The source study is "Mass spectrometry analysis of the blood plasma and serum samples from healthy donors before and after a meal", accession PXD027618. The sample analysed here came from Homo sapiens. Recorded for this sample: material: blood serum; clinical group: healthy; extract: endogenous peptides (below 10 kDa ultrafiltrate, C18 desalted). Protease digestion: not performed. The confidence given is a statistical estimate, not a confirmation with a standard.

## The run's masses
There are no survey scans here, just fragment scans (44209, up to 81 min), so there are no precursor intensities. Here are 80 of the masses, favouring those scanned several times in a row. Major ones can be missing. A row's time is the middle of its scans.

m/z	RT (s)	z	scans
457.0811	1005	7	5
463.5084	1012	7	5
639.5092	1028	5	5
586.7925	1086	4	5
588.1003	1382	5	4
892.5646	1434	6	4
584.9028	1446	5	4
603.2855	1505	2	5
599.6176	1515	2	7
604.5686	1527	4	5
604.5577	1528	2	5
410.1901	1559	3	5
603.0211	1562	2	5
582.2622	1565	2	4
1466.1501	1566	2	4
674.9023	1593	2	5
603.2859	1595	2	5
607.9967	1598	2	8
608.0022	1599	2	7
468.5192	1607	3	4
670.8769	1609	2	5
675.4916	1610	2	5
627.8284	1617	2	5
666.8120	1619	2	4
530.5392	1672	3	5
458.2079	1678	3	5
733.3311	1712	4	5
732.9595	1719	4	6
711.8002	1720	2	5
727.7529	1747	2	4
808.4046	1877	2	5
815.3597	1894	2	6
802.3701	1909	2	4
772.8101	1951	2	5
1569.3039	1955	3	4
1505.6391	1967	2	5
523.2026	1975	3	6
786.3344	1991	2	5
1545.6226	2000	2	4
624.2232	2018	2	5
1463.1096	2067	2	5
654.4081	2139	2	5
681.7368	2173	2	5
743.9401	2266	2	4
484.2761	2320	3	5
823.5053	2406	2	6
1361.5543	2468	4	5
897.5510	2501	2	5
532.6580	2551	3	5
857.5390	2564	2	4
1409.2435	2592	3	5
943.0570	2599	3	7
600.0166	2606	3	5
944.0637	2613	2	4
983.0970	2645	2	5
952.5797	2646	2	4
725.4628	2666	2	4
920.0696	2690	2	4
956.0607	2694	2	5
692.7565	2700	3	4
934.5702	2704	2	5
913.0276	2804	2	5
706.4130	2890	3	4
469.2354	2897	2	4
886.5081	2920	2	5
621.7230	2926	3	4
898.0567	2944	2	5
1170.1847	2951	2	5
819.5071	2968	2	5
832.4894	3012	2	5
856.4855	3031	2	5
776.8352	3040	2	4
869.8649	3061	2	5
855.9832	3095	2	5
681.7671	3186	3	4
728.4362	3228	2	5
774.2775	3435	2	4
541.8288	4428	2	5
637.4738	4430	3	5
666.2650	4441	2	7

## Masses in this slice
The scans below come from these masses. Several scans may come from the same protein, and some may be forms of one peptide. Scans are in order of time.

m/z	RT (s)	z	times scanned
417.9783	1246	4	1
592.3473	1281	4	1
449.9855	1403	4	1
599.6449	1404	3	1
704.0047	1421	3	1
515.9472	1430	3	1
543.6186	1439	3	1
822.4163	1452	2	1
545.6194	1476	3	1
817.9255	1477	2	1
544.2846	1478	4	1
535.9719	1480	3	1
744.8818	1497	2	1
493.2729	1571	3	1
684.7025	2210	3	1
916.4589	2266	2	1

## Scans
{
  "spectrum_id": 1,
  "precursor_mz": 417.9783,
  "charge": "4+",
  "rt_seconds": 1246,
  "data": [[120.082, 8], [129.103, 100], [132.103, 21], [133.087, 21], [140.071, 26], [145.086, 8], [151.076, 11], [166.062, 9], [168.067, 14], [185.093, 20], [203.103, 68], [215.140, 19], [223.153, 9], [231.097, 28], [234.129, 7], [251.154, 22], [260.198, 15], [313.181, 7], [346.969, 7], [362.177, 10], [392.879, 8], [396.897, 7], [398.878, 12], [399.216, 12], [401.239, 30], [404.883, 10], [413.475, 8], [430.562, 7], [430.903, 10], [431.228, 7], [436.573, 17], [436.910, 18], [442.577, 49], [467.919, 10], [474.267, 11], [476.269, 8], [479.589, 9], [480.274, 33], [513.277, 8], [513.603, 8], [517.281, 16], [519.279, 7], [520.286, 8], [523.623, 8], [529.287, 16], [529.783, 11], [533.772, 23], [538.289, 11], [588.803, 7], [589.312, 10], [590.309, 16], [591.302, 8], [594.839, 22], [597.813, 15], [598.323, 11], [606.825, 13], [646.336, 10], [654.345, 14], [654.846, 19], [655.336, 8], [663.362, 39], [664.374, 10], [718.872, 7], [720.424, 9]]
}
Rank 1: TELHERLAKDSEKL
Match confidence: 99%
Alternatives: none close
From: Apolipoprotein A-IV (APOA4, P06727)
Ion assignments:
- 203.103: a2
- 442.577: y11^3
- 663.362: y11^2
- 480.274: y12^3
- 231.097: b2
- 594.839: y10^2
- 132.103: y1
- 654.846: y11-17^2
- 260.198: y2
- 654.345: y11-18^2
- 413.475: parent-18^4
- 591.302: y5
- 476.269: y4
- 513.277: b13^3
- 431.228: b7-18^2
- 588.803: b10-17^2
- 396.897: y10^3

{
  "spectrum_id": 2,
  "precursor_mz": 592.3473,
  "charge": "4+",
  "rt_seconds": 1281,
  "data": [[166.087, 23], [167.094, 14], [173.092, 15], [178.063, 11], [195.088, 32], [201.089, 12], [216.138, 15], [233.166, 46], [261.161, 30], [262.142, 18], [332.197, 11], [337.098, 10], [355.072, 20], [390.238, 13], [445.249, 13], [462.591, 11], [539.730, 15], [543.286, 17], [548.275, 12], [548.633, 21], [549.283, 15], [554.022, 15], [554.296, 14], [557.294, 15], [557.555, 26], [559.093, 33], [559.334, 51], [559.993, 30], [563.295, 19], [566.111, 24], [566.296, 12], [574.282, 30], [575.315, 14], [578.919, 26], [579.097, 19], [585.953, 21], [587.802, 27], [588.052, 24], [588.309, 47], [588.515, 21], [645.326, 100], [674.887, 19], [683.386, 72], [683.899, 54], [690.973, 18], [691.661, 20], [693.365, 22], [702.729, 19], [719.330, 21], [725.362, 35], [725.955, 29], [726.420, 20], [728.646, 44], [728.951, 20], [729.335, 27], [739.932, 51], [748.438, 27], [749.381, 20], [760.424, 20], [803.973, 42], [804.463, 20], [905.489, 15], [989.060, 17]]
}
Rank 1: IFRPKHTRISELKAEAVKKD
Match confidence: 90%
Alternatives: none close
From: Insulin-like growth factor-binding protein 5 (IGFBP5, P24593)
Ion assignments:
- 683.386: b11^2
- 739.932: b12^2
- 233.166: a2
- 803.973: b13^2
- 261.161: b2
- 559.993: b14^3
- 760.424: y7
- 674.887: b11-17^2
- 262.142: y2
- 989.060: b17^2
- 390.238: y3

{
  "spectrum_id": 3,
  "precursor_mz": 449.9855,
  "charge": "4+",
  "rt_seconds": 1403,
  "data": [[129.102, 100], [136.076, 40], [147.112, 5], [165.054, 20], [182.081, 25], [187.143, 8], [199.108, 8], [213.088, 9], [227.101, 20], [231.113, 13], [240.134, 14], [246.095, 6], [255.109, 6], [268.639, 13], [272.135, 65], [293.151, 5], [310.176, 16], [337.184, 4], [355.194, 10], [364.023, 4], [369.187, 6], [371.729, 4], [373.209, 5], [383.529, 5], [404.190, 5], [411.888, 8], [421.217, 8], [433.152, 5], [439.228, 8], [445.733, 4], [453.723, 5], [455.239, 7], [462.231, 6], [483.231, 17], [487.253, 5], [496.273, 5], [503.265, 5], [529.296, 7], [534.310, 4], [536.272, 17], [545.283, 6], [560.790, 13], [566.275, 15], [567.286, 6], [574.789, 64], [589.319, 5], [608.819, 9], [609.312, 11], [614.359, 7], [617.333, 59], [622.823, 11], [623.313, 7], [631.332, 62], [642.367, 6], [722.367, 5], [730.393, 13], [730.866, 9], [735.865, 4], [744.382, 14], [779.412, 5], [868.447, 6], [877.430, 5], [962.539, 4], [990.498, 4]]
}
Rank 1: RDPNHFRPAGLPEKY
Match confidence: 99%
Alternatives: none close
From: Serum amyloid A-2 protein (SAA2, P0DJI9)
Ion assignments:
- 272.135: b2
- 574.789: b10^2
- 631.332: b11^2
- 136.076: immonium Y
- 182.081: y1
- 227.101: int. PE
- 536.272: y4
- 483.231: b4
- 310.176: y2
- 566.275: b10-17^2
- 744.382: b13^2
- 268.639: y4^2
- 622.823: b11-17^2
- 355.194: int. PEK
- 213.088: int. DP
- 199.108: int. PE-28
- 455.239: a4
- 255.109: b2-17
- 462.231: b7^2
- 369.187: b3
- 383.529: b10^3
- 453.723: b7-17^2
- 589.319: y10^2
- 293.151: y2-17
- 735.865: b13-17^2
- 337.184: int. PEK-18

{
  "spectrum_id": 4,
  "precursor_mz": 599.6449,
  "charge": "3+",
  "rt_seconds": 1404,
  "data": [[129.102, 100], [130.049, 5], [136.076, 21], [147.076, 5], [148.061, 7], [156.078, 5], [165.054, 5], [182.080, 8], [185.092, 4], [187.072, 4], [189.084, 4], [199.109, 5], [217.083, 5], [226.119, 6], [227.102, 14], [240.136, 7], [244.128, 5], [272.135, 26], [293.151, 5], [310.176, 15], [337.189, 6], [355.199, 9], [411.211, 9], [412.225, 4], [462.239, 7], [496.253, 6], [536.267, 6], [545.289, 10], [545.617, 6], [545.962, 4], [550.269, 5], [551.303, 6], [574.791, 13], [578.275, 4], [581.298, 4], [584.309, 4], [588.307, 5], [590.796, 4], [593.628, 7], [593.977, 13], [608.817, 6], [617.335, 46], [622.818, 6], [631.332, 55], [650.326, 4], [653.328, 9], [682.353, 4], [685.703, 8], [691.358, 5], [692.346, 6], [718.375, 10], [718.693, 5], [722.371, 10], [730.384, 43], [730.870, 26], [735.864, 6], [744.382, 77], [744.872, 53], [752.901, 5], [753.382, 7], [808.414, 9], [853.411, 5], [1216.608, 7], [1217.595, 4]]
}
Same neutral mass as scan 3, at another charge and at about the same time. Recurring here: scan 3's b2, b7^2, b10^2, b11^2, b13^2, y1, y2 and y4.
Rank 1: RDPNHFRPAGLPEKY
Match confidence: 90%
Alternatives: none close
From: Serum amyloid A-2 protein (SAA2, P0DJI9)
Ion assignments:
- 744.382: b13^2
- 631.332: b11^2
- 272.135: b2
- 136.076: immonium Y
- 310.176: y2
- 593.977: parent-17^3
- 574.791: b10^2
- 355.199: int. PEK
- 808.414: b14^2
- 182.080: y1
- 462.239: b7^2
- 226.119: int. PAG
- 735.864: b13-17^2
- 337.189: int. PEK-18
- 622.818: b11-17^2
- 536.267: y4
- 147.076: y2-17^2
- 293.151: y2-17

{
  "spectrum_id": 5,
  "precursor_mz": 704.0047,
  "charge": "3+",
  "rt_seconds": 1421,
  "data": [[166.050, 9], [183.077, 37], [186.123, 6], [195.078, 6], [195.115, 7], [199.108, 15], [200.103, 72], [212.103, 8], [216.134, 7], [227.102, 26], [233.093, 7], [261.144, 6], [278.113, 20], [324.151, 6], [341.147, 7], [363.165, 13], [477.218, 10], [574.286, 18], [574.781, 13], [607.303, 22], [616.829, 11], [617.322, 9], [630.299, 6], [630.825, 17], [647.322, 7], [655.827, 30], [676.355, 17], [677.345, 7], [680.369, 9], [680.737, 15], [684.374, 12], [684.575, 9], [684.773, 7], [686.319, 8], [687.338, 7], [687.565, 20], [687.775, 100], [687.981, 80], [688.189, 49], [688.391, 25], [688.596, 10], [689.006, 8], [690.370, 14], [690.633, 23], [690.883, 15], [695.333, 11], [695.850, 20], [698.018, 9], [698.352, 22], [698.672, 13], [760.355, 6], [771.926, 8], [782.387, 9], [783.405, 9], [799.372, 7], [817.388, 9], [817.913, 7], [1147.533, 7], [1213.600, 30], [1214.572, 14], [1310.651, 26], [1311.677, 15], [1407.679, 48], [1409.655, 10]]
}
Rank 1: AQYNPEPPPPRTHYSNIE
Match confidence: 90%
Alternatives: none close
From: Calpain small subunit 1 (CAPNS1, P04632)
Ion assignments:
- 200.103: b2
- 1407.679: y12
- 183.077: b2-17
- 655.827: y11^2
- 1213.600: y10
- 1310.651: y11
- 607.303: y10^2
- 695.850: y12-17^2
- 363.165: b3
- 477.218: b4
- 817.388: y14^2
- 647.322: y11-17^2
- 341.147: int. NPE
- 760.355: y13-17^2
- 261.144: y2

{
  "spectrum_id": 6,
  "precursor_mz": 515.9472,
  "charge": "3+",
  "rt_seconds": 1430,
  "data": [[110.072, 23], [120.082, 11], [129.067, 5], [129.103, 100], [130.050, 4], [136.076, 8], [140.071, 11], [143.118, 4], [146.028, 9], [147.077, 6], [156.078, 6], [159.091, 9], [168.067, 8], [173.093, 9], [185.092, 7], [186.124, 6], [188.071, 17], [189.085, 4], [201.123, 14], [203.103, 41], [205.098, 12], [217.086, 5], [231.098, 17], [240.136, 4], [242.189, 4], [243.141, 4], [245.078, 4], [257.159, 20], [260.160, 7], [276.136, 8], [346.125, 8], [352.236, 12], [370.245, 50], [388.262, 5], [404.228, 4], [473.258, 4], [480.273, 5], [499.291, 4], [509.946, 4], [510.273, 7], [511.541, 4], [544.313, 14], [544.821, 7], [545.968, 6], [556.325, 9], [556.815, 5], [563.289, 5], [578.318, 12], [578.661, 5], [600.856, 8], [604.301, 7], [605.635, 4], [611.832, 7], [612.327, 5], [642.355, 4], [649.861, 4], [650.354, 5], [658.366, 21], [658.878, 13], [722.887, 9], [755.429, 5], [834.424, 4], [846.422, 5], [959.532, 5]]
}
Rank 1: TEDIKLNKAEKAW
Match confidence: 99%
Alternatives: none close
From: Eukaryotic translation initiation factor 4 gamma 1 (EIF4G1, Q04637)
Ion assignments:
- 203.103: a2
- 658.366: y11^2
- 231.098: b2
- 544.313: y9^2
- 205.098: y1
- 159.091: immonium W
- 722.887: y12^2
- 600.856: y10^2
- 346.125: b3
- 276.136: y2
- 510.273: parent-17^3
- 604.301: y5
- 959.532: y8
- 563.289: b10-17^2
- 480.273: y8^2
- 404.228: y3
- 509.946: parent-18^3
- 649.861: y11-17^2

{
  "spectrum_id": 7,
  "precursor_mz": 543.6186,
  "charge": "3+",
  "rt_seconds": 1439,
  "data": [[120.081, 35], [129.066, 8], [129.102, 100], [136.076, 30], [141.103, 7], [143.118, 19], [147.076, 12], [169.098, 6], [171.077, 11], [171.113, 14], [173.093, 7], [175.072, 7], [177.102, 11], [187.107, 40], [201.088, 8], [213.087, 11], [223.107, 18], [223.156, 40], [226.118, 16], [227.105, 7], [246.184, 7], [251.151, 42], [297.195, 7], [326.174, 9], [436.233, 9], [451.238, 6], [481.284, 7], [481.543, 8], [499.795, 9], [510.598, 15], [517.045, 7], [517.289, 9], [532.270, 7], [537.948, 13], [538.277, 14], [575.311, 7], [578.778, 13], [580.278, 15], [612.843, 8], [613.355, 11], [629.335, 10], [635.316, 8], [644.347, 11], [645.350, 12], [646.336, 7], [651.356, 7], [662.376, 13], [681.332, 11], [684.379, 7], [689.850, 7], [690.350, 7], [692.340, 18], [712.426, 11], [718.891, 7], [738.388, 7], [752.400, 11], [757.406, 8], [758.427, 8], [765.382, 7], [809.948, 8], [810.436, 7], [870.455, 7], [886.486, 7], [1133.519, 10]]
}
Rank 1: HLAEEYGERAINKV
Match confidence: 90%
Alternatives: none close
From: WD repeat-containing protein 44 (WDR44, Q5JSH3)
Ion assignments:
- 251.151: b2
- 223.156: a2
- 136.076: immonium Y
- 692.340: b12^2
- 226.118: b4^2
- 580.278: b5
- 538.277: parent-17^3+i
- 578.778: b10^2
- 537.948: parent-17^3
- 681.332: y12-17^2
- 635.316: b11^2
- 690.350: y12^2+i
- 246.184: y2
- 689.850: y12^2
- 451.238: b4

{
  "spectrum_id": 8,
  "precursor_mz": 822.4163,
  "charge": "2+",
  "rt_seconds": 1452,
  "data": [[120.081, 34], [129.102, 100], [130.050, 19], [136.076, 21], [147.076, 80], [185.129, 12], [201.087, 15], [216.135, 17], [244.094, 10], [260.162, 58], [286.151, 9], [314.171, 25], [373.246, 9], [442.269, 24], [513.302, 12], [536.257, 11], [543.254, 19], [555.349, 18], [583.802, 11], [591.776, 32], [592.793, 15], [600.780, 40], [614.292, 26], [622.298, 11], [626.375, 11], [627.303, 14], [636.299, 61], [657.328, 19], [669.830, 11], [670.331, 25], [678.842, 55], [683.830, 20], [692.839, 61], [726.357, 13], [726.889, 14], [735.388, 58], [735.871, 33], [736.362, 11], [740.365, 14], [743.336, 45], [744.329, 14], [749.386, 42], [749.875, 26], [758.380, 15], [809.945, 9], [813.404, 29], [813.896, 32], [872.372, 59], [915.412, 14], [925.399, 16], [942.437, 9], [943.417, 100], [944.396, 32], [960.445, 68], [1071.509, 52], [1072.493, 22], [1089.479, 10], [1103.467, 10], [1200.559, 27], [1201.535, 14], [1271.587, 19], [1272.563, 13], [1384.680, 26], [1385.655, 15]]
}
Rank 1: ERQEAEEAKEALLQ
Match confidence: 98%
Alternatives: none close
From: Moesin (MSN, P26038)
Ion assignments:
- 943.417: b8
- 147.076: y1
- 636.299: b11^2
- 692.839: b12^2
- 872.372: b7
- 260.162: y2
- 1071.509: b9
- 743.336: b6
- 749.386: b13^2
- 600.780: b10^2
- 591.776: b10-18^2
- 813.896: parent-17^2
- 813.404: parent-18^2
- 1200.559: b10
- 614.292: b5
- 1384.680: b12
- 314.171: int. EAL
- 442.269: int. KEAL
- 683.830: b12-18^2
- 543.254: b4
- 130.050: y1-17
- 1271.587: b11
- 925.399: b8-18
- 201.087: int. EA
- 627.303: b11-18^2
- 740.365: b13-18^2
- 185.129: int. AL
- 536.257: b9^2
- 373.246: y3
- 286.151: b2

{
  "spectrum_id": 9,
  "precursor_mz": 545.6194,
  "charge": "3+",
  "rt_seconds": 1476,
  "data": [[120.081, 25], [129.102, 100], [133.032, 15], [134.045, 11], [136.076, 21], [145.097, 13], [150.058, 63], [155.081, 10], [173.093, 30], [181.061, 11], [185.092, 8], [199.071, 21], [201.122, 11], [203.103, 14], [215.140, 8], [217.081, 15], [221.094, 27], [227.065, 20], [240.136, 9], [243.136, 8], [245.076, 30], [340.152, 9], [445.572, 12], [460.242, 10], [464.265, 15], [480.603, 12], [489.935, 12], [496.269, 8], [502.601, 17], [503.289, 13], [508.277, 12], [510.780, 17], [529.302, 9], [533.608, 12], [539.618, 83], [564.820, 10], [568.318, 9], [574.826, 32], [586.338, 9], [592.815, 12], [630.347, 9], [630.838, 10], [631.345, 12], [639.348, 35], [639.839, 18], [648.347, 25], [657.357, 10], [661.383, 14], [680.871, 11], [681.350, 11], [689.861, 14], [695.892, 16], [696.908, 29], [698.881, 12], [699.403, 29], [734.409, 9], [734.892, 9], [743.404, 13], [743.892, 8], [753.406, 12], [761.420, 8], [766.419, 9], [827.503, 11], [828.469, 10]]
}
Rank 1: EDLEKTRAELKTAM
Match confidence: 99%
Alternatives: none close
From: Moesin (MSN, P26038)
Ion assignments:
- 539.618: parent-18^3
- 150.058: y1
- 639.348: y11^2
- 574.826: y10^2
- 245.076: b2
- 221.094: y2
- 648.347: b11-18^2
- 227.065: b2-18
- 510.780: y9^2
- 502.601: y13^3
- 695.892: y12^2
- 217.081: a2
- 464.265: y12^3
- 743.404: b13^2
- 631.345: y11-17^2+i
- 753.406: y13^2
- 698.881: b12-18^2
- 657.357: b11^2
- 630.838: y11-17^2
- 630.347: y11-18^2
- 734.892: b13-17^2
- 340.152: b3-18

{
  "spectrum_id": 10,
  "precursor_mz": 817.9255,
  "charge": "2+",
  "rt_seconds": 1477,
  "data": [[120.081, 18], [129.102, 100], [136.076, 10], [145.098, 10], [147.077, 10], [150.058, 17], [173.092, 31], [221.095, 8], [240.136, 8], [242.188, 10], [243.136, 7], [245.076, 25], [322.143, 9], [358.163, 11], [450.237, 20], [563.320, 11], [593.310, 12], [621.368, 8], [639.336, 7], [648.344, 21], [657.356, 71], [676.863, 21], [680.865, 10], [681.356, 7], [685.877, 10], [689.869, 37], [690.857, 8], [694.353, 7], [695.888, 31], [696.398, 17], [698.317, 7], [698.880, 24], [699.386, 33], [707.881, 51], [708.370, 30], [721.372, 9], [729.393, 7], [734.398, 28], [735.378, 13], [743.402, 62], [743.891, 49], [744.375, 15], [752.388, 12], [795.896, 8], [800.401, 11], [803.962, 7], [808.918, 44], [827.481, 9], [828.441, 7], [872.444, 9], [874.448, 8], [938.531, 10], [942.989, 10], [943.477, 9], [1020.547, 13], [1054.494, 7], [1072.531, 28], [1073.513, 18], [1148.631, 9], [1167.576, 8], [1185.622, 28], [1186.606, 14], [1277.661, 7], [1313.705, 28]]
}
Same neutral mass as scan 9, at another charge and at about the same time. The peaks in common include scan 9's b2, b11^2, b13^2, y1, y2 and y12^2.
Rank 1: EDLEKTRAELKTAM
Match confidence: 99%
Alternatives: none close
From: Moesin (MSN, P26038)
Ion assignments:
- 657.356: b11^2
- 743.402: b13^2
- 707.881: b12^2
- 808.918: parent-18^2
- 699.386: b12-18^2+i
- 695.888: y12^2
- 173.092: int. TA
- 734.398: b13-18^2
- 1313.705: b11
- 1072.531: b9
- 1185.622: b10
- 245.076: b2
- 698.880: b12-18^2
- 648.344: b11-18^2
- 450.237: y4
- 150.058: y1
- 1020.547: y9
- 593.310: b10^2
- 563.320: y5
- 358.163: b3
- 145.098: int. TA-28
- 242.188: int. LK
- 1148.631: y10
- 322.143: y3
- 943.477: b8
- 872.444: b7
- 221.095: y2

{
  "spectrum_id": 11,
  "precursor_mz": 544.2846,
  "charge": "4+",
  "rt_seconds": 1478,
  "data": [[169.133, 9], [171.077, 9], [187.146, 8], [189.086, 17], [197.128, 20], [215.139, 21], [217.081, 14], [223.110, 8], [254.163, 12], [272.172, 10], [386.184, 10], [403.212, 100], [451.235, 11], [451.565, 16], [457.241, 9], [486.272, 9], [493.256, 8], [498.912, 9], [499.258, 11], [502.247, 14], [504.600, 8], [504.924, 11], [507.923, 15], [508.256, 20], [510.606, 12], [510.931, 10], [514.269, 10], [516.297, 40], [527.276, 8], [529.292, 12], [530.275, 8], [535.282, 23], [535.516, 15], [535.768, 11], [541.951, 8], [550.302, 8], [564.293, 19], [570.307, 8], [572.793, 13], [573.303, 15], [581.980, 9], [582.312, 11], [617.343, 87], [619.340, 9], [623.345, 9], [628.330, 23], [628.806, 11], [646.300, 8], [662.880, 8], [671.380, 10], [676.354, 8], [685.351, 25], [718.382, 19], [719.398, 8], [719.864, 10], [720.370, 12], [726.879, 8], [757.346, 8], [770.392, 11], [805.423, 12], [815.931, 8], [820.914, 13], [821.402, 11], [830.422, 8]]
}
Rank 1: SESVRRPWEKNSTTLPRM
Match confidence: 90%
Alternatives: none close
From: Vasodilator-stimulated phosphoprotein (VASP, P50552)
Ion assignments:
- 403.212: y3
- 617.343: y5
- 516.297: y4
- 685.351: b11^2
- 628.330: b10^2
- 215.139: int. TL
- 197.128: int. TL-18
- 189.086: a2
- 217.081: b2
- 820.914: b14-18^2
- 805.423: y7
- 254.163: int. RP
- 720.370: b12-18^2+i
- 821.402: b14-17^2
- 770.392: b13-18^2
- 451.235: y8-18^2
- 386.184: y3-17
- 719.864: b12-18^2
- 457.241: b11^3

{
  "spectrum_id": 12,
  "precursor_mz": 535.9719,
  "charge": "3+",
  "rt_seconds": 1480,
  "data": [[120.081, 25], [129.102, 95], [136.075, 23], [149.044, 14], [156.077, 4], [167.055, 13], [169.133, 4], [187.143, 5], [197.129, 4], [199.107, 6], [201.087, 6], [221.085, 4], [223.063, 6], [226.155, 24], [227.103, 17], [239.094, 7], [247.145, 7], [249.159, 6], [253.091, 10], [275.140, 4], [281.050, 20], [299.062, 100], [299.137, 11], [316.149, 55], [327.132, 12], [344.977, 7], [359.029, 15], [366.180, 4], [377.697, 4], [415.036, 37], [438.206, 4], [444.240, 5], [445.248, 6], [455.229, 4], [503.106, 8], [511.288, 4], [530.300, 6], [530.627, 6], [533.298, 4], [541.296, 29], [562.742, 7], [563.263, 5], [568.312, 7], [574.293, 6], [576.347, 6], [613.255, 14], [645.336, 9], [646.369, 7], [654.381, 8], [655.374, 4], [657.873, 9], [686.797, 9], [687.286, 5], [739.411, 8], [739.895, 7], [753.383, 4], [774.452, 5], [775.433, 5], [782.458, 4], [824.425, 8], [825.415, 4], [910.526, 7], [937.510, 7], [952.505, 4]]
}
Rank 1: KYYLQGAKIPKPEA
Match confidence: 99%
Alternatives: none close
From: Inter-alpha-trypsin inhibitor heavy chain H4 (ITIH4, Q14624)
Ion assignments:
- 316.149: y3
- 541.296: y5
- 136.075: immonium Y
- 657.873: y12^2
- 739.411: y13^2
- 824.425: b7
- 654.381: y6
- 910.526: y9
- 568.312: b4
- 201.087: y2-18
- 530.300: parent-17^3
- 576.347: y11^2
- 444.240: y4
- 533.298: b9^2
- 753.383: b6
- 438.206: b3-17
- 275.140: b2-17
- 455.229: b3
- 511.288: y10-17^2

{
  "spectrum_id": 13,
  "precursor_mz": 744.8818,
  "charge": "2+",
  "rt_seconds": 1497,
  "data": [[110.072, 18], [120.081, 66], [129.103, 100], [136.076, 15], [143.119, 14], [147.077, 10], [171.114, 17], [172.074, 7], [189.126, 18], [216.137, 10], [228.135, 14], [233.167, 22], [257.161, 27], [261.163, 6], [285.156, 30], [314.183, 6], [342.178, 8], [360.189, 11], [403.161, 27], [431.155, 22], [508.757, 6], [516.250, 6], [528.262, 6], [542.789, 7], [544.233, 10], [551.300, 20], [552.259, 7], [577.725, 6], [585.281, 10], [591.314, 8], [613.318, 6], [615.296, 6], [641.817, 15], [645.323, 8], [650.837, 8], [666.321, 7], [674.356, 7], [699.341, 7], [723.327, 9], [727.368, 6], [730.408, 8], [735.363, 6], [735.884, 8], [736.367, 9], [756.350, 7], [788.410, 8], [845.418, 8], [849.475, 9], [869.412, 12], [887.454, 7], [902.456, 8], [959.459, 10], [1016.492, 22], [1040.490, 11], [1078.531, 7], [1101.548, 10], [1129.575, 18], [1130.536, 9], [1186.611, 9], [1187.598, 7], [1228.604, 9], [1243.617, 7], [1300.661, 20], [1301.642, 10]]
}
Rank 1: FLKGGGGGGGGGGGLGGGLG
Match confidence: 99%
Alternatives: none close
From: Calpain small subunit 1 (CAPNS1, P04632)
Ion assignments:
- 120.081: immonium F
- 285.156: y4-18
- 1016.492: b14
- 233.167: a2
- 1300.661: b18
- 189.126: y2
- 1129.575: b15
- 171.114: y2-18
- 641.817: b18-18^2
- 228.135: y3-18
- 360.189: y5
- 959.459: b13
- 585.281: b16-17^2
- 736.367: parent-17^2
- 1228.604: y18
- 1186.611: b16
- 845.418: b11
- 735.884: parent-18^2
- 788.410: b10
- 902.456: b12
- 1243.617: b17
- 172.074: int. GGG
- 674.356: b8
- 508.757: b14^2
- 613.318: b17-18^2
- 261.163: b2

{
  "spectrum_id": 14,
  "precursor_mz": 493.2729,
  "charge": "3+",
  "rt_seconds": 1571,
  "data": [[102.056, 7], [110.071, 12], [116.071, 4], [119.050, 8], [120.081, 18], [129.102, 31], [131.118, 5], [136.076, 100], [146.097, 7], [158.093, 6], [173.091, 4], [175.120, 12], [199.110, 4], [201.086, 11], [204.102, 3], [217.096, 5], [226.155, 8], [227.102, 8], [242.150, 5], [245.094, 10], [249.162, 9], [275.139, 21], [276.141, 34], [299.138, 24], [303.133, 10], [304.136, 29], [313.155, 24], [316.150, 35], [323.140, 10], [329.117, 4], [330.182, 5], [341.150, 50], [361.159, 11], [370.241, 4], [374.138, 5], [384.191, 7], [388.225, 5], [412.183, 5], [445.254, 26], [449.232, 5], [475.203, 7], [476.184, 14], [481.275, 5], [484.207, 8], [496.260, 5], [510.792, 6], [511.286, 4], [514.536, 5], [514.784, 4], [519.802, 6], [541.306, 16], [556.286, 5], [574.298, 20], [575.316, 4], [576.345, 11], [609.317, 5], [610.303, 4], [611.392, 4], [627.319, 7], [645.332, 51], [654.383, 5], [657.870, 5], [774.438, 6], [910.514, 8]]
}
Relative to scan 12, this peptide measures about 128.10 Da lighter. The peaks in common include scan 12's y3, y6, y11^2 and y12^2.
Rank 1: YYLQGAKIPKPEA
Match confidence: 99%
Alternatives: none close
From: Inter-alpha-trypsin inhibitor heavy chain H4 (ITIH4, Q14624)
Ion assignments:
- 136.076: immonium Y
- 316.150: y3
- 299.138: a2
- 576.345: y11^2
- 201.086: y2-18
- 102.056: immonium E
- 519.802: y10^2
- 510.792: y10-18^2
- 657.870: y12^2
- 654.383: y6
- 511.286: y10-17^2

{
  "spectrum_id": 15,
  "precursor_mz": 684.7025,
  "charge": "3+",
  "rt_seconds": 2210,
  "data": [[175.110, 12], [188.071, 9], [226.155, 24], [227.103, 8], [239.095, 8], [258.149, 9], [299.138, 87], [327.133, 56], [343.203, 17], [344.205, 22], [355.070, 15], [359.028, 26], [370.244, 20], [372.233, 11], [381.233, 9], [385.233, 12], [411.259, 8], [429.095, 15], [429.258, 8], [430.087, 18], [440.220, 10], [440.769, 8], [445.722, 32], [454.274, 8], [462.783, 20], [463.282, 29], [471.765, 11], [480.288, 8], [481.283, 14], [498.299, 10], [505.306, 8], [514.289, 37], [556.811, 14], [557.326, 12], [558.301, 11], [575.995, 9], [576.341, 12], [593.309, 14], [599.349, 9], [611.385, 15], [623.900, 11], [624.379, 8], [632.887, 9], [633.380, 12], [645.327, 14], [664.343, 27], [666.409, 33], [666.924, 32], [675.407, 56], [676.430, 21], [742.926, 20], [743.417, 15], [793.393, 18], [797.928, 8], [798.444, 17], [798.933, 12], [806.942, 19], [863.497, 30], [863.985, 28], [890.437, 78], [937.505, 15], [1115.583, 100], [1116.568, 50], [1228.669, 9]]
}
Compared with scan 14, the neutral mass is about 574.29 Da heavier. Shifted by that mass, divided by the ion's charge: scan 14's y3 to 890.437 (y8 here), y6 to 1228.669 (y11 here), y10^2 to 806.942 (y15^2 here), y11^2 to 863.497 (y16^2 here).
Rank 1: YYLQGAKIPKPEASFSPR
Match confidence: 99%
Alternatives: none close
From: Inter-alpha-trypsin inhibitor heavy chain H4 (ITIH4, Q14624)
Ion assignments:
- 1115.583: y10
- 299.138: a2
- 890.437: y8
- 327.133: b2
- 445.722: y8^2
- 863.497: y16^2
- 664.343: y6
- 226.155: int. PK
- 742.926: y14^2
- 370.244: int. GAKI
- 806.942: y15^2
- 793.393: y7
- 798.444: y15-17^2
- 937.505: b8
- 593.309: y5
- 558.301: y10^2
- 440.220: b3
- 575.995: y16^3
- 1228.669: y11
- 797.928: y15-18^2
- 227.103: int. PE

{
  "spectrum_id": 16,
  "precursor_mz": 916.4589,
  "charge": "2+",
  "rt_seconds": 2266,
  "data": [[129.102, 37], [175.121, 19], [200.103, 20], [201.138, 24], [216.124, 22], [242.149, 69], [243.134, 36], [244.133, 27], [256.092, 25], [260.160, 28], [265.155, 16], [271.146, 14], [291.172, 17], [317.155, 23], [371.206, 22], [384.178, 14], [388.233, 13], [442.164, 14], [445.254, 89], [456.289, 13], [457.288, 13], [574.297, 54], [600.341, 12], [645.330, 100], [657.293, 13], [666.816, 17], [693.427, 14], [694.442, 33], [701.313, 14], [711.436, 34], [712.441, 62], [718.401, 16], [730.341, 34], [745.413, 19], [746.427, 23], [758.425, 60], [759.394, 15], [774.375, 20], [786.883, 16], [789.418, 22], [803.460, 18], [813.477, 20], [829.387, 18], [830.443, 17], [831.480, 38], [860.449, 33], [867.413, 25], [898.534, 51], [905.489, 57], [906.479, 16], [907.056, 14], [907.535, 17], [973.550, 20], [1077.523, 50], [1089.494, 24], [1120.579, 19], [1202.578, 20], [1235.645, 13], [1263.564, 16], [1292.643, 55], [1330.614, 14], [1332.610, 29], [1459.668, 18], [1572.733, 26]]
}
Rank 1: AQKDEEKMEIQEIQL
Match confidence: 90%
Alternatives: none close
From: Tropomyosin alpha-1 chain (TPM1, P09493)
Ion assignments:
- 242.149: y2-18
- 243.134: y2-17
- 730.341: b12^2
- 260.160: y2
- 1572.733: b13
- 1089.494: b9
- 1202.578: b10
- 200.103: b2
- 1459.668: b12
- 786.883: b13^2
- 1330.614: b11
- 701.313: b6
- 657.293: b11-17^2

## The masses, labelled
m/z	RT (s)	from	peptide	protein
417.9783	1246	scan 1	TELHERLAKDSEKL	APOA4
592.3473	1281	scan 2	IFRPKHTRISELKAEAVKKD	IGFBP5
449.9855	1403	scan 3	RDPNHFRPAGLPEKY	SAA2
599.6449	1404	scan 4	RDPNHFRPAGLPEKY	SAA2
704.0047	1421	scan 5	AQYNPEPPPPRTHYSNIE	CAPNS1
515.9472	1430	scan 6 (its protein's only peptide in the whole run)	TEDIKLNKAEKAW	EIF4G1 (rests on one peptide)
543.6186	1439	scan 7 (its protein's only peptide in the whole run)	HLAEEYGERAINKV	WDR44 (rests on one peptide)
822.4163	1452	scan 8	ERQEAEEAKEALLQ	MSN
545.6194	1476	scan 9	EDLEKTRAELKTAM	MSN
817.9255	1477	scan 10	EDLEKTRAELKTAM	MSN
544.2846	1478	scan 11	SESVRRPWEKNSTTLPRM	VASP
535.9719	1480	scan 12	KYYLQGAKIPKPEA	ITIH4
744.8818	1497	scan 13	FLKGGGGGGGGGGGLGGGLG	CAPNS1
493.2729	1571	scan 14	YYLQGAKIPKPEA	ITIH4
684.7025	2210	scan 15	YYLQGAKIPKPEASFSPR	ITIH4
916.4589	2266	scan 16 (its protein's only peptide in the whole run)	AQKDEEKMEIQEIQL	TPM1 (rests on one peptide)

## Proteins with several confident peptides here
- Scans 5 and 13: 2 peptides of Calpain small subunit 1 (CAPNS1, P04632). These scans cover residues 7-26 and 74-91 of its 268 residues.
- Scans 8, 9 and 10: 2 peptides of Moesin (MSN, P26038). These scans cover residues 392-405 and 454-467 of its 577 residues.
- Scans 12, 14 and 15: 3 peptides of Inter-alpha-trypsin inhibitor heavy chain H4 (ITIH4, Q14624). These scans cover residues 626-644 of its 930 residues.